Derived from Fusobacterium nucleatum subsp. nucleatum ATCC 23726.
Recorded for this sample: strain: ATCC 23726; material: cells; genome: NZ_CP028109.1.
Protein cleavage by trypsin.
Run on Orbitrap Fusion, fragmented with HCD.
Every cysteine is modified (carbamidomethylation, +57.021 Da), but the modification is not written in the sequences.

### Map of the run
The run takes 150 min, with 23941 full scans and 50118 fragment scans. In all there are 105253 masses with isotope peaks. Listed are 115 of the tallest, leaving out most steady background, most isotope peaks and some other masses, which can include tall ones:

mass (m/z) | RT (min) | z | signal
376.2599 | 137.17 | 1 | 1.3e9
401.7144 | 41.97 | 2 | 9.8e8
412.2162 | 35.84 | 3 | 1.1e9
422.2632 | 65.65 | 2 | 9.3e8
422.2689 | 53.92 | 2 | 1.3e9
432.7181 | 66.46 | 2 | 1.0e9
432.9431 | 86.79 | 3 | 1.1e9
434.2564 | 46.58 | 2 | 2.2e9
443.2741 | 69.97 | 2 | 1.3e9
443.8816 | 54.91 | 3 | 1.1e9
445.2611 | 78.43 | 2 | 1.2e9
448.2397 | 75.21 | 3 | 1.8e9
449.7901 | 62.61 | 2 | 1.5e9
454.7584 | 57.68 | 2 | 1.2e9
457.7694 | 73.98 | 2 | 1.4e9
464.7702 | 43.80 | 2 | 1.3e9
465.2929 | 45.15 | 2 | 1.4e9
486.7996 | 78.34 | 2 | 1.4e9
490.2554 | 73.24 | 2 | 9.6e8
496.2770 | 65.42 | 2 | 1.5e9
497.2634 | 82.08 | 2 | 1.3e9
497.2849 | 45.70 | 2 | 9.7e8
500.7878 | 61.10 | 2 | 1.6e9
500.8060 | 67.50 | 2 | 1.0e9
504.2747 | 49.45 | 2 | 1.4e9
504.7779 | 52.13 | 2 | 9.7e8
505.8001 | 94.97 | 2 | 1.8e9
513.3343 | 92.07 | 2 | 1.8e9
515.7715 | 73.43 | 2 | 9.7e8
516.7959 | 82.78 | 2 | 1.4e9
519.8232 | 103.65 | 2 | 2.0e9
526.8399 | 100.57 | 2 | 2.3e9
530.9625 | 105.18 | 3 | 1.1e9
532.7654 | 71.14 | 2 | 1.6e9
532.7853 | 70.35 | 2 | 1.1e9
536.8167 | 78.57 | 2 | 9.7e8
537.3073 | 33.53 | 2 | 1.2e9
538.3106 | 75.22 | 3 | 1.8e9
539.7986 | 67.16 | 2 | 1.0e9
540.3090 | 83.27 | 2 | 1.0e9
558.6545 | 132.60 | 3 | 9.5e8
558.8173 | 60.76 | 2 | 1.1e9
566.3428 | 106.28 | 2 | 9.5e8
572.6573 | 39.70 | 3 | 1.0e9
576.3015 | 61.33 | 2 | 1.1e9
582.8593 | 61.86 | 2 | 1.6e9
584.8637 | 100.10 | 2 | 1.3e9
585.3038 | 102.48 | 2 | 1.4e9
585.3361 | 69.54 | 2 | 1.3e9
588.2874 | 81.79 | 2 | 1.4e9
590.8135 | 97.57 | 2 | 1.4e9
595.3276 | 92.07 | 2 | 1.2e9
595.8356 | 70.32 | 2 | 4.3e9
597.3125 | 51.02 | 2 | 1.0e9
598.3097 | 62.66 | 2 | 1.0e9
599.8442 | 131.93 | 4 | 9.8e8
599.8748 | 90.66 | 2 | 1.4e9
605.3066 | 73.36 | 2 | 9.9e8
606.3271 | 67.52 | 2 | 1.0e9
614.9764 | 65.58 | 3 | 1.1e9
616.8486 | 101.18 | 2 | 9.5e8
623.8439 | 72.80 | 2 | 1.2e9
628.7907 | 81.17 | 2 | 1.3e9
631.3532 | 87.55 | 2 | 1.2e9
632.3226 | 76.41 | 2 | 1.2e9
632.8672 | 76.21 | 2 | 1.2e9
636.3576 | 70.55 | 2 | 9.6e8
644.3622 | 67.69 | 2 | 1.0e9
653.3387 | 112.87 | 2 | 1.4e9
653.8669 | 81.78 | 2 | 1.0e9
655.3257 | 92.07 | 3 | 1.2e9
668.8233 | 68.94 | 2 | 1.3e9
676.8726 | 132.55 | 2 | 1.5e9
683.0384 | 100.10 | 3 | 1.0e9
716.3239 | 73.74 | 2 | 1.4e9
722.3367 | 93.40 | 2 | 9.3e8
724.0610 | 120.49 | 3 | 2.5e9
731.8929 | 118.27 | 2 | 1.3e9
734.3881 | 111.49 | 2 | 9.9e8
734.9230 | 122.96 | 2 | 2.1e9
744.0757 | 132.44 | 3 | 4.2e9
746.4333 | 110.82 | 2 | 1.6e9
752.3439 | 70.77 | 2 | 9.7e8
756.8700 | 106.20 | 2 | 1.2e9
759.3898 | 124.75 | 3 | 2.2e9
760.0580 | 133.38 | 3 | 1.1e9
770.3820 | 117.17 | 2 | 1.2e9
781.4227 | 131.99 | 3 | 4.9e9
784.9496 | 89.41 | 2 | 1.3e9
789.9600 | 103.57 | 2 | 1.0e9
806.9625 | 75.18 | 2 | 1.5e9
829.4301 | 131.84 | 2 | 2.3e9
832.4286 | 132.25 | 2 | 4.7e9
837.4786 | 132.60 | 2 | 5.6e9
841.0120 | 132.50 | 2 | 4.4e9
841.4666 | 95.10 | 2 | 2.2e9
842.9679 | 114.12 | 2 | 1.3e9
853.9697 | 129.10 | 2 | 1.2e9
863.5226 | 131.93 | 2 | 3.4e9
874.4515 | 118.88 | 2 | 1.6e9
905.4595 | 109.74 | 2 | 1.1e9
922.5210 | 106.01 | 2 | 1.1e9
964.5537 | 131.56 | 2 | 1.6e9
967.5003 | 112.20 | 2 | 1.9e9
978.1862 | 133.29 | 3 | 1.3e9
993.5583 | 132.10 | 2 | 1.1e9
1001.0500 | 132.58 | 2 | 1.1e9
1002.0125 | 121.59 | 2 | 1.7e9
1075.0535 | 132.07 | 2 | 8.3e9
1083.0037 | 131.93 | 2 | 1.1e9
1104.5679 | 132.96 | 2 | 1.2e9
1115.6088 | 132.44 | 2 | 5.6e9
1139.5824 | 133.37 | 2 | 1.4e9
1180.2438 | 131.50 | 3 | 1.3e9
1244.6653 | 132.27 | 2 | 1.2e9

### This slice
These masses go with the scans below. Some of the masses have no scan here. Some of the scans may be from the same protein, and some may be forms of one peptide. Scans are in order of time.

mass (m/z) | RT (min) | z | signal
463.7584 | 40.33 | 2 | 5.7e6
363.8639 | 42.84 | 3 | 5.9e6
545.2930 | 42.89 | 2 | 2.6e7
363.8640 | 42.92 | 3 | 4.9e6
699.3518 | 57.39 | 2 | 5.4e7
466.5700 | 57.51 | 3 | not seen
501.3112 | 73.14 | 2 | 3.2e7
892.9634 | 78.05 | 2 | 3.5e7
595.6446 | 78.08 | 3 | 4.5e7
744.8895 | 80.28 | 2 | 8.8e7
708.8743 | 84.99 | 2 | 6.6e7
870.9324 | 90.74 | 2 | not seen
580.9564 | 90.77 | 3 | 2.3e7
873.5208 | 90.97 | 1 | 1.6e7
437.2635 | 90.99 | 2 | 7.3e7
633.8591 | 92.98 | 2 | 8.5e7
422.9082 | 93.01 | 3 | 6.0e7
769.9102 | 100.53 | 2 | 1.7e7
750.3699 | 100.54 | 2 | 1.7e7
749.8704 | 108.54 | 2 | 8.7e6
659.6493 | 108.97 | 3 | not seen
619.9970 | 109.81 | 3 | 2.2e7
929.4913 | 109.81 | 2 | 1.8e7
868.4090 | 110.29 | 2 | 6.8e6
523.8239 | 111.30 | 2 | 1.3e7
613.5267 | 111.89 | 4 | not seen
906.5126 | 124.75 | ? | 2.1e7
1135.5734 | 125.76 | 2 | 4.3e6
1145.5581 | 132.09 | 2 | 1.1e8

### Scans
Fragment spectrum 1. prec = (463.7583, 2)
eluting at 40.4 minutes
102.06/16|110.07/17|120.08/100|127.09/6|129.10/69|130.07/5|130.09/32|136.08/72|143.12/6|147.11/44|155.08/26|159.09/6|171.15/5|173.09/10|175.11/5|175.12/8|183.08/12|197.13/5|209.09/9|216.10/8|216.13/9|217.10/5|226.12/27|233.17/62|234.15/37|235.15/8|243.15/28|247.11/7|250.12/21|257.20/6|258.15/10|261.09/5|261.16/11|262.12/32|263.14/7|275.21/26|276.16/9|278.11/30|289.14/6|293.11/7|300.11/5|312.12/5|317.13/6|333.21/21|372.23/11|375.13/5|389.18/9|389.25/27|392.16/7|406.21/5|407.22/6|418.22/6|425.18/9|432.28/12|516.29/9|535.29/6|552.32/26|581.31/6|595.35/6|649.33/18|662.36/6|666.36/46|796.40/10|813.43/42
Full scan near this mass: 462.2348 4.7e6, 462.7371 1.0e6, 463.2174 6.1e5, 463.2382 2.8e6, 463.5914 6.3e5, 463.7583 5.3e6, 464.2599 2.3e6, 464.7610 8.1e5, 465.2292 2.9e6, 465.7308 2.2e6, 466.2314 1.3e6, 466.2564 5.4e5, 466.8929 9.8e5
Rank 1: IFNYNKK 0.99
Peak identities: immonium F at 120.08, immonium Y at 136.08, y1-18 at 129.10, a2 at 233.17, y5 at 666.36, y1 at 147.11, y6 at 813.43, y1-17 at 130.09, int. FN at 262.12, int. NY at 278.11, int. NK at 243.15, y3 at 389.25, y4 at 552.32, y2 at 275.21, int. NY-28 at 250.12, y5-17 at 649.33, y3-17 at 372.23, b2 at 261.16, y6-17 at 796.40, int. FNY at 425.18, int. NYN at 392.16, y2-18 at 257.20, y4-17 at 535.29, y6^2+ at 407.22, int. YNK at 406.21

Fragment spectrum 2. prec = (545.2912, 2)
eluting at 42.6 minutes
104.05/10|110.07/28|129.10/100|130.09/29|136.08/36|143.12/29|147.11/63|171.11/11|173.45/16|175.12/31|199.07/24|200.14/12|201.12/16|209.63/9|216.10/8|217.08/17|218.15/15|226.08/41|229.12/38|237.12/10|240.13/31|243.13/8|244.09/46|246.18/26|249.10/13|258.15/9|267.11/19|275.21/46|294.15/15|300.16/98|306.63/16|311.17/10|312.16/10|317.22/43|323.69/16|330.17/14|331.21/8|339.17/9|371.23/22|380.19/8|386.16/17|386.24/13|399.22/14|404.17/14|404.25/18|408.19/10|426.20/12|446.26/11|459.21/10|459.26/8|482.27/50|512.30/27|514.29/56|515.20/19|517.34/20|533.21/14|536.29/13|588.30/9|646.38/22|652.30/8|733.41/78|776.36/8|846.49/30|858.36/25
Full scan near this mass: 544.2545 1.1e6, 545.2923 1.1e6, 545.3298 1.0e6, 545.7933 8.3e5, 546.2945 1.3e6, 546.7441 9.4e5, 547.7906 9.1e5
Rank 1: ENLSEIEKK 0.99
Peak identities: y1-18 at 129.10, y6 at 733.41, y1 at 147.11, y2 at 275.21, b2 at 244.09, b2-18 at 226.08, y7 at 846.49, y1-17 at 130.09, y5 at 646.38, int. IEK at 371.23, y4 at 517.34, y3 at 404.25, int. LSE at 330.17, y3-18 at 386.24, parent-18^2+ at 536.29, b4-18 at 426.20, int. LSE-18 at 312.16, int. SEIE at 459.21, b3-18 at 339.17, a2 at 216.10

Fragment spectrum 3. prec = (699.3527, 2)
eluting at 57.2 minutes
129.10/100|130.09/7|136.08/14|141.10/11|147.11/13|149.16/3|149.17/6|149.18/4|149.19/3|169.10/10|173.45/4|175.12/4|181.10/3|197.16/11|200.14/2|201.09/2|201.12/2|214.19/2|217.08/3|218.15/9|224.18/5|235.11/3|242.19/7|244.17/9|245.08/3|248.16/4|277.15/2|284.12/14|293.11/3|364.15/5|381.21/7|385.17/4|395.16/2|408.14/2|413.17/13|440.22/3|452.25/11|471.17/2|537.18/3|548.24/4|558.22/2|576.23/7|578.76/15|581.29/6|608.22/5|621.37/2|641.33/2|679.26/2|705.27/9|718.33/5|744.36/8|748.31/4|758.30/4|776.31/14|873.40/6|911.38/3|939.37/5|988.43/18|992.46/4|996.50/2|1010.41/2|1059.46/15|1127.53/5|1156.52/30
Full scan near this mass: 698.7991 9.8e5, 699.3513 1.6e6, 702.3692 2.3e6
Rank 1: KIPADEYEAYAK 0.99
Peak identities: y1-18 at 129.10, y10 at 1156.52, y8 at 988.43, y9 at 1059.46, y10^2+ at 578.76, immonium Y at 136.08, int. PAD at 284.12, int. PADE at 413.17, y1 at 147.11, y4 at 452.25, y2 at 218.15, int. PADEYE at 705.27, y6 at 744.36, int. PADEY at 576.23, y3 at 381.21, b2 at 242.19, y1-17 at 130.09, y5 at 581.29, y7 at 873.40, int. YEA at 364.15, b2-18 at 224.18, int. DEYE at 537.18, y2-18 at 200.14, int. DEY at 408.14, a2 at 214.19, y2-17 at 201.12

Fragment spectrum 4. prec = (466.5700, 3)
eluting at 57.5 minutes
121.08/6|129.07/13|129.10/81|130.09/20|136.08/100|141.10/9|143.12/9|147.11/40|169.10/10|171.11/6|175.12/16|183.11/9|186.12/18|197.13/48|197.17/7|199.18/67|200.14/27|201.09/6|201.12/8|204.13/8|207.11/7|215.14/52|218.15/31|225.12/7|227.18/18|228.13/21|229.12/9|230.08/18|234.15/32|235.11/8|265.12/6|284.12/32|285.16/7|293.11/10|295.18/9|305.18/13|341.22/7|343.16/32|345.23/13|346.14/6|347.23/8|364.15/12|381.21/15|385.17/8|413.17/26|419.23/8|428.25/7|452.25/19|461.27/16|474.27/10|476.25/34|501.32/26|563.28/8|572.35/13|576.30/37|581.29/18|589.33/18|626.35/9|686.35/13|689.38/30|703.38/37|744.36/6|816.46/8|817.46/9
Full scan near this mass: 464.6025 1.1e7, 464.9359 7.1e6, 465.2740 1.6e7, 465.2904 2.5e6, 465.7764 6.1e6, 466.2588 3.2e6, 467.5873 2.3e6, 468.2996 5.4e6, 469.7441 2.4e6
The same neutral mass as scan 3, at another charge and at about the same time. Recurring here: that scan's y1, y2, y3, y4, y5 and y6.
Rank 1: KIPADEYEAYAK 0.99
Peak identities: immonium Y at 136.08, y1-18 at 129.10, b4-17^2+ at 197.13, y1 at 147.11, int. PAD at 284.12, y2 at 218.15, y2-18 at 200.14, int. PADE at 413.17, y1-17 at 130.09, y4 at 452.25, y5 at 581.29, y3 at 381.21, int. YEA at 364.15, y2-17 at 201.12, y5-18 at 563.28, y6 at 744.36, int. YEA-18 at 346.14
Probably mixed in: LLNLGNSAK/2 at m/z 465.27, with b2 at 227.18, y3 at 305.18, b3 at 341.22, y4 at 419.23, y5 at 476.25, y6 at 589.33, y7 at 703.38, y8 at 816.46

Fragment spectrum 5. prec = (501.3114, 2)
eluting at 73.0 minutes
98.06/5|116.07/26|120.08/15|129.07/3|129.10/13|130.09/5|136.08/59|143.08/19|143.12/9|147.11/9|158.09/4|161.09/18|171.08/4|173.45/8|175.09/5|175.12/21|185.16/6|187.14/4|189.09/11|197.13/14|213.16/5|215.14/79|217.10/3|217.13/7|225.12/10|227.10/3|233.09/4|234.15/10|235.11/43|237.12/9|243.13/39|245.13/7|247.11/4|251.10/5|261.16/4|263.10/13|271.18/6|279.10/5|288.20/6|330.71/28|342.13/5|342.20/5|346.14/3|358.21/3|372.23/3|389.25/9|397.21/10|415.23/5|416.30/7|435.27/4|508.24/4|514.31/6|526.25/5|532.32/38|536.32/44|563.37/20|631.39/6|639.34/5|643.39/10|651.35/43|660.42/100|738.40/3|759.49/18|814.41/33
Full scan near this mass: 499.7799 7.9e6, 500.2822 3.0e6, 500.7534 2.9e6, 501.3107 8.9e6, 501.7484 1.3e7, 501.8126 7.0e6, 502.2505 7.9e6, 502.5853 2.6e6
Rank 1: EIVPFLRK 0.98
Peak identities: y5 at 660.42, a2 at 215.14, b2 at 243.13, y5^2+ at 330.71, y4 at 563.37, y6 at 759.49, immonium F at 120.08, y1-18 at 129.10, b2-18 at 225.12, y5-17 at 643.39, y1 at 147.11, y3 at 416.30, int. PFLR at 514.31, y1-17 at 130.09, b3 at 342.20, int. PFL at 358.21
Probably mixed in: STYDFTLR/2 at m/z 501.75, with y1 at 175.12, b2 at 189.09, y2 at 288.20, y3 at 389.25, y4 at 536.32, y5 at 651.35, y6 at 814.41

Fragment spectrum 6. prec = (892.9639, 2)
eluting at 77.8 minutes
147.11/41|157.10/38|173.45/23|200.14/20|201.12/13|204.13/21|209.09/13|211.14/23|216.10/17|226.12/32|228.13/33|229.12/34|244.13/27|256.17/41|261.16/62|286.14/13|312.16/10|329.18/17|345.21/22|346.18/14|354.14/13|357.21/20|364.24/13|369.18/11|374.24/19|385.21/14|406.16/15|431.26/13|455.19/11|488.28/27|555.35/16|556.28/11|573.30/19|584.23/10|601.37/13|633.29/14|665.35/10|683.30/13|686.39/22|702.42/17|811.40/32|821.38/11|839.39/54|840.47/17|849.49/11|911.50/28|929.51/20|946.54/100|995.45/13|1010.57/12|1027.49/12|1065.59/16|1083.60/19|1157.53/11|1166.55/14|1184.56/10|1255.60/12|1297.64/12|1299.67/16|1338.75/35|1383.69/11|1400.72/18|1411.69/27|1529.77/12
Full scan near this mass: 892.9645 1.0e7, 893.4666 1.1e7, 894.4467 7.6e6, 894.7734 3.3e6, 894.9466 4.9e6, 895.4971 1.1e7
Rank 1: GVVETSEHPFTLNLNK 0.99
Peak identities: y8 at 946.54, y2 at 261.16, b8 at 839.39, b3 at 256.17, y1 at 147.11, b2 at 157.10, int. VE at 229.12, int. LN at 228.13, b15-17^2+ at 811.40, y4 at 488.28, y2-17 at 244.13, b13 at 1411.69, int. PFTLNL at 686.39, y8-17 at 929.51, y3-17 at 357.21, int. LN-28 at 200.14, int. PFTLN at 573.30, y3 at 374.24, y9 at 1083.60, y12 at 1400.72, int. TLN at 329.18, y6 at 702.42, y11 at 1299.67, y9-18 at 1065.59, b4 at 385.21, b11-18 at 1166.55, int. PFT at 346.18, int. SEH at 354.14, int. VE-28 at 201.12, y5 at 601.37, y13 at 1529.77, b12 at 1297.64, y7 at 849.49, int. TSEH at 455.19, y12-17 at 1383.69, b8-18 at 821.38, b11 at 1184.56

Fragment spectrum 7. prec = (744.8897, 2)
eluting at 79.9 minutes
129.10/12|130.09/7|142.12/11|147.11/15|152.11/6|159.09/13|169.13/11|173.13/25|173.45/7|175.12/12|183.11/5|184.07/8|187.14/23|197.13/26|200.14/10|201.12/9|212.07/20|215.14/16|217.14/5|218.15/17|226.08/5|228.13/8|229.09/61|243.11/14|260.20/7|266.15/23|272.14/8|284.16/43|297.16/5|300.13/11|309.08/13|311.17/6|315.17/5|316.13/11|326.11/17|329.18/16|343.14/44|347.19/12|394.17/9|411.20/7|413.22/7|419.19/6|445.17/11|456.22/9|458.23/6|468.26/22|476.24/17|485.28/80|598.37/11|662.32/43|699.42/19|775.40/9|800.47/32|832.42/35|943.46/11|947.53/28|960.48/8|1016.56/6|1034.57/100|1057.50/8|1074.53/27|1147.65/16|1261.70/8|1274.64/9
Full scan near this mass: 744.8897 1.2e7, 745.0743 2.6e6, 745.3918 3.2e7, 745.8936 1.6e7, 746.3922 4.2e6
Rank 1: LTSINQGIWEEAK 0.99
Peak identities: b3-18 at 284.16, y5 at 662.32, y7 at 832.42, y9 at 1074.53, b2-18 at 197.13, a2 at 187.14, y4 at 476.24, y2 at 218.15, y3-18 at 329.18, b2 at 215.14, y1 at 147.11, immonium W at 159.09, y1-18 at 129.10, y3 at 347.19, y8-17 at 943.46, int. NQG at 300.13, int. WEE at 445.17, y2-18 at 200.14, y2-17 at 201.12, y11 at 1274.64, y6 at 775.40, y9-17 at 1057.50, y8 at 960.48, y1-17 at 130.09, int. INQG at 413.22, y4-18 at 458.23, int. SIN at 315.17, int. SIN-18 at 297.16
Probably mixed in: NNNISFTTIPVNR/2 at m/z 745.39, with y1 at 175.12, b2 at 229.09, b3 at 343.14, b4 at 456.22, y4 at 485.28, y5 at 598.37, y6 at 699.42, y7 at 800.47, y8 at 947.53, y9 at 1034.57, y10 at 1147.65, y11 at 1261.70

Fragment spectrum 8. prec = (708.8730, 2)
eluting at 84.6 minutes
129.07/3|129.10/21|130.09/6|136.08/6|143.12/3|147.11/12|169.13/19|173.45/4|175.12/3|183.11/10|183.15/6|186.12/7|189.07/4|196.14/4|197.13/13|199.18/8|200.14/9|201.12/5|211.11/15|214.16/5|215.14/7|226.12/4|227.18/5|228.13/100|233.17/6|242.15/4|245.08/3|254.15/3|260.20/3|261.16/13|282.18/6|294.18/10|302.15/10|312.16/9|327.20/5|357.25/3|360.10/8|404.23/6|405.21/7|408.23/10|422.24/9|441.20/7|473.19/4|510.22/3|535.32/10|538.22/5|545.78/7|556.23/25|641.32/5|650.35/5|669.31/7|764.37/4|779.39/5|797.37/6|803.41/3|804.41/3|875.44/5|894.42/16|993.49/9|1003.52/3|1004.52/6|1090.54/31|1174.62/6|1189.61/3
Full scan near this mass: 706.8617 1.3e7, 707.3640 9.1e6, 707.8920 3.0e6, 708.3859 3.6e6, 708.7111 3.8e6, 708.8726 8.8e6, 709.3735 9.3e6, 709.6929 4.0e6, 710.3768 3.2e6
Rank 1: INVPVDEDIQFK 0.99
Peak identities: b2 at 228.13, y9 at 1090.54, int. PVDED at 556.23, y1-18 at 129.10, int. VP-28 at 169.13, y7 at 894.42, b2-17 at 211.11, int. VP at 197.13, y1 at 147.11, y2 at 294.18, y4 at 535.32, y3 at 422.24, y8 at 993.49, a2 at 200.14, int. PVD at 312.16, int. DED at 360.10, int. PVDEDI at 669.31, y9^2+ at 545.78, int. PVDE at 441.20, y3-17 at 405.21, y3-18 at 404.23, y1-17 at 130.09, y6 at 779.39, b3 at 327.20, int. IQ-28 at 214.16, y5 at 650.35, int. DEDI at 473.19, int. IQ at 242.15, y10 at 1189.61, int. DE at 245.08

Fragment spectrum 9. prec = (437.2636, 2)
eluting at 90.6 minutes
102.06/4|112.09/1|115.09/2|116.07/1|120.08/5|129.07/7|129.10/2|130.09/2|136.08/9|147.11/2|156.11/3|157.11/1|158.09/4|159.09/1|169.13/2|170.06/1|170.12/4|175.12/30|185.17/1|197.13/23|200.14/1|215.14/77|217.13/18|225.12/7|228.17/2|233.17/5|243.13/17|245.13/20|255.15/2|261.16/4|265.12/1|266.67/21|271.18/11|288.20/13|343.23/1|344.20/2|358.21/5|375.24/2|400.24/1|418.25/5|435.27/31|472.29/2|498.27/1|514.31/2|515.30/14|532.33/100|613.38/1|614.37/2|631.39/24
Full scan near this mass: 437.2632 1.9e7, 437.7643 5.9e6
Against scan 5, the neutral mass is about 128.10 Da lighter. Shared peaks include scan 5's b2. Shifted by that mass, divided by the ion's charge: scan 5's y3 to 288.20 (y2 here), y4 to 435.27 (y3 here), y5 to 532.33 (y4 here), y5^2+ to 266.67 (y4^2+ here), y6 to 631.39 (y5 here).
Rank 1: EIVPFLR 0.99
Peak identities: y4 at 532.33, a2 at 215.14, y3 at 435.27, y1 at 175.12, y5 at 631.39, int. VP at 197.13, y4^2+ at 266.67, int. PF at 245.13, int. PF-28 at 217.13, b2 at 243.13, y4-17 at 515.30, y2 at 288.20, y2-17 at 271.18, b2-18 at 225.12, int. FL-28 at 233.17, y3-17 at 418.25, int. PFL at 358.21, immonium F at 120.08, int. FL at 261.16, y1-17 at 158.09, a1 at 102.06, y4-18 at 514.31, int. VP-28 at 169.13, y5-17 at 614.37, int. VPF at 344.20, immonium R-17 at 112.09, y1-18 at 157.11

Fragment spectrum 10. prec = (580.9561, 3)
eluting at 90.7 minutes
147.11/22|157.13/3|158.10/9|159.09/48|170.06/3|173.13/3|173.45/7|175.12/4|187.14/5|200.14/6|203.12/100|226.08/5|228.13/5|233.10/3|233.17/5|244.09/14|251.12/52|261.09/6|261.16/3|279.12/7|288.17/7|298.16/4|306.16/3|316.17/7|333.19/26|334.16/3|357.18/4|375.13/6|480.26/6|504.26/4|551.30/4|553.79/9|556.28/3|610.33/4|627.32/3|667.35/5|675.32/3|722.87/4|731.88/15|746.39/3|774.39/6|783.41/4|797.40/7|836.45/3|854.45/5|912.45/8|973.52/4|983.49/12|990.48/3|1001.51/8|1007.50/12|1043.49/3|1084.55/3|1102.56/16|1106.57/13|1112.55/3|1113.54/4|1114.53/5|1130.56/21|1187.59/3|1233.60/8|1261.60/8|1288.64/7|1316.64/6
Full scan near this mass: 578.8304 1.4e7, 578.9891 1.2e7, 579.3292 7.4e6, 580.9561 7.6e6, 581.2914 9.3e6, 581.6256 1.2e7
Rank 1: FMENIVGRNEAFWK 0.99
Peak identities: a2 at 251.12, immonium W at 159.09, y2 at 333.19, y1 at 147.11, y12^2+ at 731.88, int. EN at 244.09, y9 at 1106.57, y8 at 1007.50, y9^2+ at 553.79, a11 at 1233.60, b11 at 1261.60, y2-17 at 316.17, b2 at 279.12, y13^2+ at 797.40, int. NI-28 at 200.14, int. MEN at 375.13, y3 at 480.26, int. ME at 261.09, int. NI at 228.13, y11^2+ at 667.35, int. EN-18 at 226.08, y8^2+ at 504.26, y12-18^2+ at 722.87, int. ENI at 357.18, y10^2+ at 610.33, y4 at 551.30, int. ME-28 at 233.10, y8-17 at 990.48, int. FW-28 at 306.16, int. FW at 334.16

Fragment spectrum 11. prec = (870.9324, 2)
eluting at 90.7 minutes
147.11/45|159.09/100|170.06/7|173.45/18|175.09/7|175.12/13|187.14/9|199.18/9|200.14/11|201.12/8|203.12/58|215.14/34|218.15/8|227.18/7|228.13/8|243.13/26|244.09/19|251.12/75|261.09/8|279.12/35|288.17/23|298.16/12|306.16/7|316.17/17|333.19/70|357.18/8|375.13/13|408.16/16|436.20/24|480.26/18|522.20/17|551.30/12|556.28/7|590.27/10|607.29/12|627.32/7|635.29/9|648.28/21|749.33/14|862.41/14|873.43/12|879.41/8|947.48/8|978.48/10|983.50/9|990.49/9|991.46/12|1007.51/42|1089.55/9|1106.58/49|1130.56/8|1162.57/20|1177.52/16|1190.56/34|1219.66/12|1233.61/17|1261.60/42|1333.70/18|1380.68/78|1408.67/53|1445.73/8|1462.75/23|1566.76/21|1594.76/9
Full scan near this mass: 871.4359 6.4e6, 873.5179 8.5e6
Same neutral mass as scan 10, at another charge and at about the same time. Recurring here: that scan's b2, b11, y1, y2, y3, y4, y8 and y9.
Rank 1: FMENIVGRNEAFWK 0.99
Peak identities: immonium W at 159.09, a12 at 1380.68, a2 at 251.12, y2 at 333.19, b12 at 1408.67, y9 at 1106.58, y1 at 147.11, y8 at 1007.51, b11 at 1261.60, b2 at 279.12, b10 at 1190.56, y12 at 1462.75, a13 at 1566.76, a10 at 1162.57, int. EN at 244.09, y11 at 1333.70, y3 at 480.26, b4 at 522.20, a11 at 1233.61, y2-17 at 316.17, b3 at 408.16, parent-17^2+ at 862.41, int. MEN at 375.13, y10 at 1219.66, a5 at 607.29, y4 at 551.30, int. NI-28 at 200.14, y9-17 at 1089.55, y8-17 at 990.49, b5 at 635.29, b13 at 1594.76, b8 at 947.48, int. ME at 261.09, int. ENI at 357.18, int. NI at 228.13, y12-17 at 1445.73

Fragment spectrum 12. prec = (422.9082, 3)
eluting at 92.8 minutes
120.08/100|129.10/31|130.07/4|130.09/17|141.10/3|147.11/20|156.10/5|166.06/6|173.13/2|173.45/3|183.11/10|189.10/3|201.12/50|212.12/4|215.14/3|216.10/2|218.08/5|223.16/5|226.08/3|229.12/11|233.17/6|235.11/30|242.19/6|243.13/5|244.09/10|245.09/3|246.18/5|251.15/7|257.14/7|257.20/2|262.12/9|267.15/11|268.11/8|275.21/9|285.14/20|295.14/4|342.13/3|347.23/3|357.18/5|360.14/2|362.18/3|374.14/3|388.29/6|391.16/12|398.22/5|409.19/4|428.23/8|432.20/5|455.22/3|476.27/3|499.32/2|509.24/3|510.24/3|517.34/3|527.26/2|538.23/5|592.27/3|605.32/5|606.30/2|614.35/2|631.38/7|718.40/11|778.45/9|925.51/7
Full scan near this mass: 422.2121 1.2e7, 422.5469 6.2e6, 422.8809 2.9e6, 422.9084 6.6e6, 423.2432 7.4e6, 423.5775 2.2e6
Rank 1: LDIFFNELKK 0.99
Peak identities: immonium F at 120.08, a2 at 201.12, y1-18 at 129.10, y1 at 147.11, y1-17 at 130.09, int. FNE at 391.16, int. FF-28 at 267.15, b2 at 229.12, int. NE at 244.09, y2 at 275.21, int. FN at 262.12, y6 at 778.45, y5 at 631.38, y7 at 925.51, y3 at 388.29, int. LK at 242.19, int. EL at 243.13, int. FFNE at 538.23, int. NEL at 357.18, int. FF at 295.14, int. FFN at 409.19, int. EL-28 at 215.14, y4 at 517.34, int. NE-18 at 226.08, y5-17 at 614.35, y4-18 at 499.32, y2-18 at 257.20, int. NE-28 at 216.10

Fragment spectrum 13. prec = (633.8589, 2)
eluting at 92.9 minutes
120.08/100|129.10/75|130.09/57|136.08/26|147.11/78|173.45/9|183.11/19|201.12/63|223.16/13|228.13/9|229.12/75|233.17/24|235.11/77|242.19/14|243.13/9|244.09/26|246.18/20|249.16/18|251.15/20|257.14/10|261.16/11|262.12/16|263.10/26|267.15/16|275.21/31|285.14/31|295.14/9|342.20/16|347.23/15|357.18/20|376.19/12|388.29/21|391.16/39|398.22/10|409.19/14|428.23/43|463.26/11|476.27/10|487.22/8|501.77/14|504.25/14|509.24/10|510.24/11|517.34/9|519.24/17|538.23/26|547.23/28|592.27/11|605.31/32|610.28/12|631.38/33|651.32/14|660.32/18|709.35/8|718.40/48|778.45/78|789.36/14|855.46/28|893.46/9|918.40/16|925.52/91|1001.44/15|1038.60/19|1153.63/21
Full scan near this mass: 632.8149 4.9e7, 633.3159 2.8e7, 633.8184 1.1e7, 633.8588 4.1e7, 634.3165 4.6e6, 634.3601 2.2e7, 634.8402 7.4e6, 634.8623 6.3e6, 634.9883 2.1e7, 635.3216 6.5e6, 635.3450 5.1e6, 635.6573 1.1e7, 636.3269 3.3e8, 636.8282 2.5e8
Same neutral mass as scan 12, at another charge and at about the same time. Shared peaks include scan 12's b2, y1, y2, y3, y4, y5, y6 and y7.
Rank 1: LDIFFNELKK 0.99
Peak identities: immonium F at 120.08, y7 at 925.52, y6 at 778.45, y1 at 147.11, b2 at 229.12, y1-18 at 129.10, a2 at 201.12, y1-17 at 130.09, int. FNE at 391.16, y5 at 631.38, y2 at 275.21, int. NE at 244.09, int. FFNE at 538.23, int. IF-28 at 233.17, y3 at 388.29, y9 at 1153.63, int. NEL at 357.18, y8 at 1038.60, int. FN at 262.12, int. FF-28 at 267.15, b3 at 342.20, int. FFN at 409.19, int. LK at 242.19, int. FNEL at 504.25, int. DIF at 376.19, int. IF at 261.16, y7^2+ at 463.26, y4 at 517.34, int. EL at 243.13, int. FF at 295.14

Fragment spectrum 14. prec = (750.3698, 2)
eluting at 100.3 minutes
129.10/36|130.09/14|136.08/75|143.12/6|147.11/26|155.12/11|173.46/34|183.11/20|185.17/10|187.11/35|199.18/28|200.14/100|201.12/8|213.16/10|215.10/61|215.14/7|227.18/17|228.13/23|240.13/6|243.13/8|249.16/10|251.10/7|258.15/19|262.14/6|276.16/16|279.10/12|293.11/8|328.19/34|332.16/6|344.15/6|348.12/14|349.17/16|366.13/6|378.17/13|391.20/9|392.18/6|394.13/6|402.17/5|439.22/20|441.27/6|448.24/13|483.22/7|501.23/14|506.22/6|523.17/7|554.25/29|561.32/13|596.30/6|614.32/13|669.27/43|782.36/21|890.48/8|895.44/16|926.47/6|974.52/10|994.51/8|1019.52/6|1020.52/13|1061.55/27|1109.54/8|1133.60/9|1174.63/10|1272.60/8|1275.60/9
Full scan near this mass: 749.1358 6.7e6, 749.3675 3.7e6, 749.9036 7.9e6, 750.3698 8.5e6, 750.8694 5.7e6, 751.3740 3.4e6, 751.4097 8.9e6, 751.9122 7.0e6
Rank 1: NLYDVLLN(+0.98)DYEK 0.99
Peak identities: a2 at 200.14, immonium Y at 136.08, int. DV at 215.10, y5 at 669.27, y1-18 at 129.10, int. DV-28 at 187.11, int. DVL at 328.19, y4 at 554.25, int. LL-28 at 199.18, y1 at 147.11, b2 at 228.13, y6 at 782.36, y3 at 439.22, y2-18 at 258.15, int. LL at 227.18, y2 at 276.16, y7 at 895.44, y1-17 at 130.09, int. YDV at 378.17, int. YD at 279.10, int. VL at 213.16, int. VL-28 at 185.17, b3 at 391.20, y8 at 994.51, y9 at 1109.54, int. YE at 293.11, y10 at 1272.60, int. YD-28 at 251.10, int. N(+0.98)DYE at 523.17, b4 at 506.22, int. N(+0.98)DY at 394.13, int. LN(+0.98)D at 344.15, int. DVLL at 441.27, int. LYD at 392.18

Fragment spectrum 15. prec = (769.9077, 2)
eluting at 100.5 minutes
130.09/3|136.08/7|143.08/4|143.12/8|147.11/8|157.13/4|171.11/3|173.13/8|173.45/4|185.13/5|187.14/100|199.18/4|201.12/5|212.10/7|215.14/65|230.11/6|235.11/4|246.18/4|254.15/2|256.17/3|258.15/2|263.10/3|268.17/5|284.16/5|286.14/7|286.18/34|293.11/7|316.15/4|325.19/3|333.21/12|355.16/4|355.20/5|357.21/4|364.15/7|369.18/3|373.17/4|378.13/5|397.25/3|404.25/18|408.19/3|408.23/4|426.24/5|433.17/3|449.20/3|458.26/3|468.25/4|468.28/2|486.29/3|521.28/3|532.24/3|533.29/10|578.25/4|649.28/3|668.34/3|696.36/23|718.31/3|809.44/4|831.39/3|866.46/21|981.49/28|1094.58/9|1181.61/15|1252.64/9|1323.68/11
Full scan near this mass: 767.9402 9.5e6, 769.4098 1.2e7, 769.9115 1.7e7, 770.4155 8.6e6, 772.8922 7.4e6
Rank 1: unidentified

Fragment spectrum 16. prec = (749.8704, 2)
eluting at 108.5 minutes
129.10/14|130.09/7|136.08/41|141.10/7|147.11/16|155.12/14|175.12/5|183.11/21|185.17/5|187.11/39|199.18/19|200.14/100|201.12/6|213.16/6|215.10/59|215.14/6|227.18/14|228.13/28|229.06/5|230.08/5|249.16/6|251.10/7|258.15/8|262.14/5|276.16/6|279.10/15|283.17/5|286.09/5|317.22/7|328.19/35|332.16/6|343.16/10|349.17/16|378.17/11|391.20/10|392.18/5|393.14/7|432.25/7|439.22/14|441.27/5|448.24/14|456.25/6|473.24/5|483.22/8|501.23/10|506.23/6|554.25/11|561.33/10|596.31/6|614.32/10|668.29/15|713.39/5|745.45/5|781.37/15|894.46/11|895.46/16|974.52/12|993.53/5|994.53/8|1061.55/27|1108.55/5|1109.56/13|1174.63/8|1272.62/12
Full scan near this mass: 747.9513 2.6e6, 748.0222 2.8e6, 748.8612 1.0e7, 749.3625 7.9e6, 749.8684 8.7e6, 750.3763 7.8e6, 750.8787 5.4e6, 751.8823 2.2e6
Against scan 14, this peptide measures about 1.00 Da lighter. The peaks in common include scan 14's b2, b3, b4, y1, y2, y3 and y4. Moved by the same mass: that scan's y5 to 668.29, y6 to 781.37, y7 to 894.46, y8 to 993.53, y9 to 1108.55.
Rank 1: NLYDVLLNDYEK 0.90
Peak identities: a2 at 200.14, immonium Y at 136.08, int. DVL at 328.19, b2 at 228.13, y1 at 147.11, y5 at 668.29, y6 at 781.37, y1-18 at 129.10, y3 at 439.22, y7 at 894.46, int. YDV at 378.17, y4 at 554.25, b3 at 391.20, int. LND at 343.16, y2-18 at 258.15, y1-17 at 130.09, int. NDY at 393.14, y2 at 276.16, b4 at 506.23, int. LLND at 456.25, y9 at 1108.55, y8 at 993.53, int. LYD at 392.18, int. DVLL at 441.27

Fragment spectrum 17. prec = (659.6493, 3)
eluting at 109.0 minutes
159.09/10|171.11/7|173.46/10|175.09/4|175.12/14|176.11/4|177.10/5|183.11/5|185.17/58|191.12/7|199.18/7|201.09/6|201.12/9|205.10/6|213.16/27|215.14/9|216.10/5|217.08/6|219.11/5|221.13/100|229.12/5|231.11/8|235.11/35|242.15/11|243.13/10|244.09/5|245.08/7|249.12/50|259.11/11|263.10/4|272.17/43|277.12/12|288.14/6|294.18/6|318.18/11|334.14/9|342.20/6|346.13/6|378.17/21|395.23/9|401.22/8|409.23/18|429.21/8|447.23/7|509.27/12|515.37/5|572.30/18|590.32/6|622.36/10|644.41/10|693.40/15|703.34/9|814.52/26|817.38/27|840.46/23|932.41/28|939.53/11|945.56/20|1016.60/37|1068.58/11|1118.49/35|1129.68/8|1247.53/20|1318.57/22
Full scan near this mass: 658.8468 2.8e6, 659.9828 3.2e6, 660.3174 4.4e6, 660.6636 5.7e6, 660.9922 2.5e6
Rank 1: VLEFGLAEWDNMYHPR 0.99
Peak identities: a2 at 185.17, y2 at 272.17, y8 at 1118.49, y7 at 932.41, b2 at 213.16, y6 at 817.38, y10 at 1318.57, y9 at 1247.53, y4 at 572.30, y3 at 409.23, y1 at 175.12, int. FGL at 318.18, int. GLA at 242.15, immonium W at 159.09, int. EFG at 334.14, y5 at 703.34, int. LEFG at 447.23, b3 at 342.20

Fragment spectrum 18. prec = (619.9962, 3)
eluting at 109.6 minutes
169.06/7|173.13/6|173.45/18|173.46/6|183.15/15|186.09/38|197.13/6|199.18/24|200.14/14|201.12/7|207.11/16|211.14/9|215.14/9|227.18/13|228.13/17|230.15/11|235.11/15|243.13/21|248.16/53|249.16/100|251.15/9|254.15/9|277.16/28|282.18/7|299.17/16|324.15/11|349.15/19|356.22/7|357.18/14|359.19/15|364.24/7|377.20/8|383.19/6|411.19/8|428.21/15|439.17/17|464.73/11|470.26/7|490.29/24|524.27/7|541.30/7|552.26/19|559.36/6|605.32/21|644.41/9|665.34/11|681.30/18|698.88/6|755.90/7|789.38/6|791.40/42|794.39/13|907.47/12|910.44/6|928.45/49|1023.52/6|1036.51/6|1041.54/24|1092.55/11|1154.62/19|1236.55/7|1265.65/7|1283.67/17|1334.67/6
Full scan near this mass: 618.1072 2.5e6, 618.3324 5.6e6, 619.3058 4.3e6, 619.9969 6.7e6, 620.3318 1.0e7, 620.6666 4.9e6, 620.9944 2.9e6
Rank 1: IYANLELLHWDLETK 0.99
Peak identities: a2 at 249.16, y2 at 248.16, y7 at 928.45, y6 at 791.40, int. AN at 186.09, b2 at 277.16, y8 at 1041.54, int. LL-28 at 199.18, y4 at 490.29, int. LE at 243.13, y5 at 605.32, int. YAN at 349.15, int. LHWD at 552.26, y9 at 1154.62, int. HWD at 439.17, y10 at 1283.67, int. NL at 228.13, int. YA-28 at 207.11, int. ANL at 299.17, int. YA at 235.11, y3-18 at 359.19, int. ANLE at 428.21, int. NLE at 357.18, int. NL-28 at 200.14, int. LL at 227.18, y7^2+ at 464.73, y2-18 at 230.15, int. HW at 324.15, int. LE-28 at 215.14, int. LH at 251.15, y3 at 377.20, int. LLH at 364.24, y12^2+ at 755.90, int. LEL at 356.22, int. NLEL at 470.26, y10-18 at 1265.65, y7-18 at 910.44, y11^2+ at 698.88, y8-18 at 1023.52

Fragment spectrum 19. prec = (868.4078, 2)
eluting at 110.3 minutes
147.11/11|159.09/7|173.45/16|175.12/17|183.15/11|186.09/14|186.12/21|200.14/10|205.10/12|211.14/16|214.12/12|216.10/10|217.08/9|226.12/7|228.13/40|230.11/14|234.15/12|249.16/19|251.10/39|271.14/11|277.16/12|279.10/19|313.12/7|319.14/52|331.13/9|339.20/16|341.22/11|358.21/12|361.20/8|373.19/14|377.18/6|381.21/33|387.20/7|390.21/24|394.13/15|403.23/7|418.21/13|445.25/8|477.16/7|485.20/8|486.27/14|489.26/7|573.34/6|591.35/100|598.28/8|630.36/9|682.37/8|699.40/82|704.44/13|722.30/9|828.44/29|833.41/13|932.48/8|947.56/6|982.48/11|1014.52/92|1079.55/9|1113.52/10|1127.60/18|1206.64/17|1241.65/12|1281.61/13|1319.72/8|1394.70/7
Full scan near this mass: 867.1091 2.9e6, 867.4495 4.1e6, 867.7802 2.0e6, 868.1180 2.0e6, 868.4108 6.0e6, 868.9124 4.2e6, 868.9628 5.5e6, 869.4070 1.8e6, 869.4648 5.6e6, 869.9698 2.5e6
Rank 1: DYDTNIWEPIQWR 0.99
Peak identities: y7 at 1014.52, y5 at 699.40, a2 at 251.10, y6 at 828.44, b2 at 279.10, y8 at 1127.60, y1 at 175.12, int. PIQ at 339.20, b3 at 394.13, y9 at 1241.65, int. DTN at 331.13, b6 at 722.30, y2 at 361.20, y5-17 at 682.37, int. DTN-18 at 313.12, y3 at 489.26, immonium W at 159.09, b4-18 at 477.16
Probably mixed in: LNILSDFVTVNENTR/2 at m/z 867.96, with b2 at 228.13, b3 at 341.22, y7 at 833.41, y8 at 932.48, y9 at 1079.55, y11 at 1281.61, y12 at 1394.70

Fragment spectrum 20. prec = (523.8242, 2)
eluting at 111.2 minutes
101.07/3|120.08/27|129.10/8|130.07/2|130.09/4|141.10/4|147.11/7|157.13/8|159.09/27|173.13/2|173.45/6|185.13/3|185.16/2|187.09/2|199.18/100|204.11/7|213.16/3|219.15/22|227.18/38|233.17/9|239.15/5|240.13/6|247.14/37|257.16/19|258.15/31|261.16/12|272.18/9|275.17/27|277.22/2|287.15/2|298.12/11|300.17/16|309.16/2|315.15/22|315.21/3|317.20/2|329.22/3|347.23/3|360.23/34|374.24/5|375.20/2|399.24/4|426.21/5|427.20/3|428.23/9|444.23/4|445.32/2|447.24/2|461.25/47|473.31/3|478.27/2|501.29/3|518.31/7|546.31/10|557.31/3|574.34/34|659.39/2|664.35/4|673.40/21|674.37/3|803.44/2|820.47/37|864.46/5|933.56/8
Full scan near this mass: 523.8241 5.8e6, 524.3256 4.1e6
Rank 1: ILFVLWQK 0.99
Peak identities: a2 at 199.18, y3 at 461.25, b2 at 227.18, y6 at 820.47, int. FV at 247.14, y4 at 574.34, int. LFV at 360.23, y2-17 at 258.15, immonium F at 120.08, immonium W at 159.09, y2 at 275.17, int. WQ at 315.15, int. FV-28 at 219.15, y5 at 673.40, y2-18 at 257.16, int. LW at 300.17, int. LF at 261.16, int. FVLW at 546.31, int. LF-28 at 233.17, int. LWQ at 428.23, int. LW-28 at 272.18, y7 at 933.56, y1-18 at 129.10, y1 at 147.11, b3 at 374.24, int. VLW at 399.24, y3-17 at 444.23, y1-17 at 130.09, immonium Q at 101.07, y4-17 at 557.31, b4 at 473.31, int. VL at 213.16, int. WQ-28 at 287.15, int. VL-28 at 185.16, y6-17 at 803.44, a4 at 445.32

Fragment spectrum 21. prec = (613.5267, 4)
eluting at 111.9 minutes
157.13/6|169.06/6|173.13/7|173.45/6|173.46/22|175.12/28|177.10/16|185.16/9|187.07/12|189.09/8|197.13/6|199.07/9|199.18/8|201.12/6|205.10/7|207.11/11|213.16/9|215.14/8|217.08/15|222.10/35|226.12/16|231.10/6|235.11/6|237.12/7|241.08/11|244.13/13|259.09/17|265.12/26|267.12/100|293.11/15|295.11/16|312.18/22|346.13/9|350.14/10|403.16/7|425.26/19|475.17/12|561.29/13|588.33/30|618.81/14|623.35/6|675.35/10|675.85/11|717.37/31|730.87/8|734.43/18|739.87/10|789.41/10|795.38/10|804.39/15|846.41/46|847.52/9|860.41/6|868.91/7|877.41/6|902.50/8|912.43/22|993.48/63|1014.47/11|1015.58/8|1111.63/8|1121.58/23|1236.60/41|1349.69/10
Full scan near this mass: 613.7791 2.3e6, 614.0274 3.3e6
Rank 1: MYEGFSEEEIDKFEEYLHR 0.99
Peak identities: a2 at 267.12, y7 at 993.48, y6 at 846.41, y9 at 1236.60, y5 at 717.37, y4 at 588.33, y1 at 175.12, int. YE-28 at 265.12, y8 at 1121.58, y2 at 312.18, y14^2+ at 912.43, y3 at 425.26, int. EE at 259.09, int. GF-28 at 177.10, b2 at 295.11, int. SE at 217.08, int. YE at 293.11, y12^2+ at 804.39, y9^2+ at 618.81, y8^2+ at 561.29, int. DK at 244.13, int. EG at 187.07, int. SEEE at 475.17, y10^2+ iso1 at 675.85, int. FS-28 at 207.11, y16^2+ at 1014.47, int. EE-18 at 241.08, y12-18^2+ at 795.38, int. YEG at 350.14, y10^2+ at 675.35, y11^2+ at 739.87, y10 at 1349.69, int. SE-18 at 199.07, int. SEE at 346.13, int. SE-28 at 189.09, y11-18^2+ at 730.87, int. GF at 205.10, y13^2+ at 868.91, int. FS at 235.11, int. EE-28 at 231.10, int. EG-18 at 169.06

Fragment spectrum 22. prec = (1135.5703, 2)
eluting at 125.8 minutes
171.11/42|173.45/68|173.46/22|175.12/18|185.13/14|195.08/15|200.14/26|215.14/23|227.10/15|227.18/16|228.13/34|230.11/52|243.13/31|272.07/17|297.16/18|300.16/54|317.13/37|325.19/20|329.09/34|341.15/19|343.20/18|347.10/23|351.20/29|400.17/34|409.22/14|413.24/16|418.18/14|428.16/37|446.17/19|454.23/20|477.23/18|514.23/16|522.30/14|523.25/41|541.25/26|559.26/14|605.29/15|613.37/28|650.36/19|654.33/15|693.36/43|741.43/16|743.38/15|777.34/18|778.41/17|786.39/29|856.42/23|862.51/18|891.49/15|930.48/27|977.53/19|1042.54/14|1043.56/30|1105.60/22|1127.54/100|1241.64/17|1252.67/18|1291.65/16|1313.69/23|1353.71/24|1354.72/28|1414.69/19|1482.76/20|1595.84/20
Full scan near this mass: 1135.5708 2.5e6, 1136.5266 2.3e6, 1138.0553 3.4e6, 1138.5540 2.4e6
Rank 1: ECGVLLAISSLPSSYGIGDFGK 0.90
Peak identities: y11 at 1127.54, y7 at 693.36, y5 at 523.25, b4-18 at 428.16, int. CGV at 317.13, b3-18 at 329.09, int. GIG at 228.13, y3 at 351.20, b5-18 at 541.25, b3 at 347.10, y8 at 856.42, y14 at 1414.69, b4 at 446.17, b2-18 at 272.07, b6-18 at 654.33, b7 at 743.38, int. PSSYGI at 605.29, a4 at 418.18, b5 at 559.26

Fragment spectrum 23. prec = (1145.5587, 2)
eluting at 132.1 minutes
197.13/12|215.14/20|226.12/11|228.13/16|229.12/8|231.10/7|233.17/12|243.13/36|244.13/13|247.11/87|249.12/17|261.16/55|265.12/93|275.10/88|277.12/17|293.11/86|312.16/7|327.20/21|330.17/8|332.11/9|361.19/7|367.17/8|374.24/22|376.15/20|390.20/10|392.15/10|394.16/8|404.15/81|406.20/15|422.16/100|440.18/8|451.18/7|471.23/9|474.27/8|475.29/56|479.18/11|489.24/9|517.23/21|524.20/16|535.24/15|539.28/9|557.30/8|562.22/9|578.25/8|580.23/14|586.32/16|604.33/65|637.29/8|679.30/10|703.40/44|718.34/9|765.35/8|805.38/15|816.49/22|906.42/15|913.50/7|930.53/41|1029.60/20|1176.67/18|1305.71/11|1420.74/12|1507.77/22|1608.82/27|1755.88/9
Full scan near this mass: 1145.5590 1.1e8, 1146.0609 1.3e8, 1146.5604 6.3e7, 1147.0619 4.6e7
Rank 1: EYELFTSDEFVNLVETLNK 0.99
Peak identities: b3 at 422.16, a2 at 265.12, b2-18 at 275.10, b2 at 293.11, b3-18 at 404.15, y5 at 604.33, y4 at 475.29, y2 at 261.16, y6 at 703.40, y8 at 930.53, int. EL at 243.13, y14 at 1608.82, y7 at 816.49, y3 at 374.24, y13 at 1507.77, b4-18 at 517.23, int. VNL at 327.20, int. TL at 215.14, y9 at 1029.60, y10 at 1176.67, int. FT at 249.12, int. EF at 277.12, y5-18 at 586.32, int. NL at 228.13, int. YEL at 406.20, b4 at 535.24, y2-17 at 244.13, y12 at 1420.74, int. TL-18 at 197.13, y11 at 1305.71, int. SDEF at 479.18, int. DEF at 392.15, int. ELF at 390.20, y15 at 1755.88, int. SDE at 332.11, int. VET at 330.17, b6-18 at 765.35, int. FVNL at 474.27, int. VE at 229.12, a3 at 394.16, int. ET at 231.10, int. VET-18 at 312.16, y8-17 at 913.50, int. FVN at 361.19, int. FTSD at 451.18

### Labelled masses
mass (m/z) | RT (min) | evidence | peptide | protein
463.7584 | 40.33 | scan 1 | IFNYNKK | taq
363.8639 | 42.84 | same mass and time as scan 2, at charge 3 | ENLSEIEKK | taq
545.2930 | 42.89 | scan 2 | ENLSEIEKK | taq
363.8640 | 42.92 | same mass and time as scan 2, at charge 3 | ENLSEIEKK | taq
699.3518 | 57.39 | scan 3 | KIPADEYEAYAK | taq
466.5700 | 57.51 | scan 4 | KIPADEYEAYAK | taq
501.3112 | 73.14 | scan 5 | EIVPFLRK | taq
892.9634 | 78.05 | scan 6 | GVVETSEHPFTLNLNK | taq
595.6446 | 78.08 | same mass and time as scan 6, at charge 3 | GVVETSEHPFTLNLNK | taq
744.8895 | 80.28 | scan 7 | LTSINQGIWEEAK | taq
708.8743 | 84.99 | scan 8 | INVPVDEDIQFK | taq
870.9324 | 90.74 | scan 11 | FMENIVGRNEAFWK | taq
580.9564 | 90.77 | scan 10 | FMENIVGRNEAFWK | taq
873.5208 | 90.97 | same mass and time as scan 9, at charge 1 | EIVPFLR | taq
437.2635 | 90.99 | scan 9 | EIVPFLR | taq
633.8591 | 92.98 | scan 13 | LDIFFNELKK | taq
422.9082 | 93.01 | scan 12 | LDIFFNELKK | taq
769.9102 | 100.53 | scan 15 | unlabelled | -
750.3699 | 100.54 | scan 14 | NLYDVLLN(+0.98)DYEK | taq
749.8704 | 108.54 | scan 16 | NLYDVLLNDYEK | taq
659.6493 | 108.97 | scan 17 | VLEFGLAEWDNMYHPR | malQ
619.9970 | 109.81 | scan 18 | IYANLELLHWDLETK | taq
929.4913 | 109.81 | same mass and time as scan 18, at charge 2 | IYANLELLHWDLETK | taq
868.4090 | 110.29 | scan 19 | DYDTNIWEPIQWR | malQ
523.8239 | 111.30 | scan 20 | ILFVLWQK | Transcriptional regulator, MarR family (D5RDI1)
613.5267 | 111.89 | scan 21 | MYEGFSEEEIDKFEEYLHR | Transcriptional regulator, MarR family (D5RDI1)
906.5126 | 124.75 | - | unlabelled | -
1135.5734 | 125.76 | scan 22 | ECGVLLAISSLPSSYGIGDFGK | malQ
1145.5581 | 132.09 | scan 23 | EYELFTSDEFVNLVETLNK | taq

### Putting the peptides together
- Scans 1, 2, 3, 4, 5, 6, 7, 8, 9, 10, 11, 12, 13, 14, 16, 18 and 23: 13 peptides of Metal-dependent carboxypeptidase (taq, D5RE17). These scans cover residues 15-29, 49-67, 70-78, 92-116, 131-137, 148-159, 166-183, 197-208, 224-239 and 297-310 of its 496 residues.
- Scans 17, 19 and 22: 3 peptides of 4-alpha-glucanotransferase (malQ, D5RDL6). These scans cover residues 4-25, 362-377 and 420-432 of its 506 residues.
- Scans 20 and 21: 2 peptides of Transcriptional regulator, MarR family (HMPREF0397_1266, D5RDI1). These scans cover residues 39-46 and 116-134 of its 160 residues.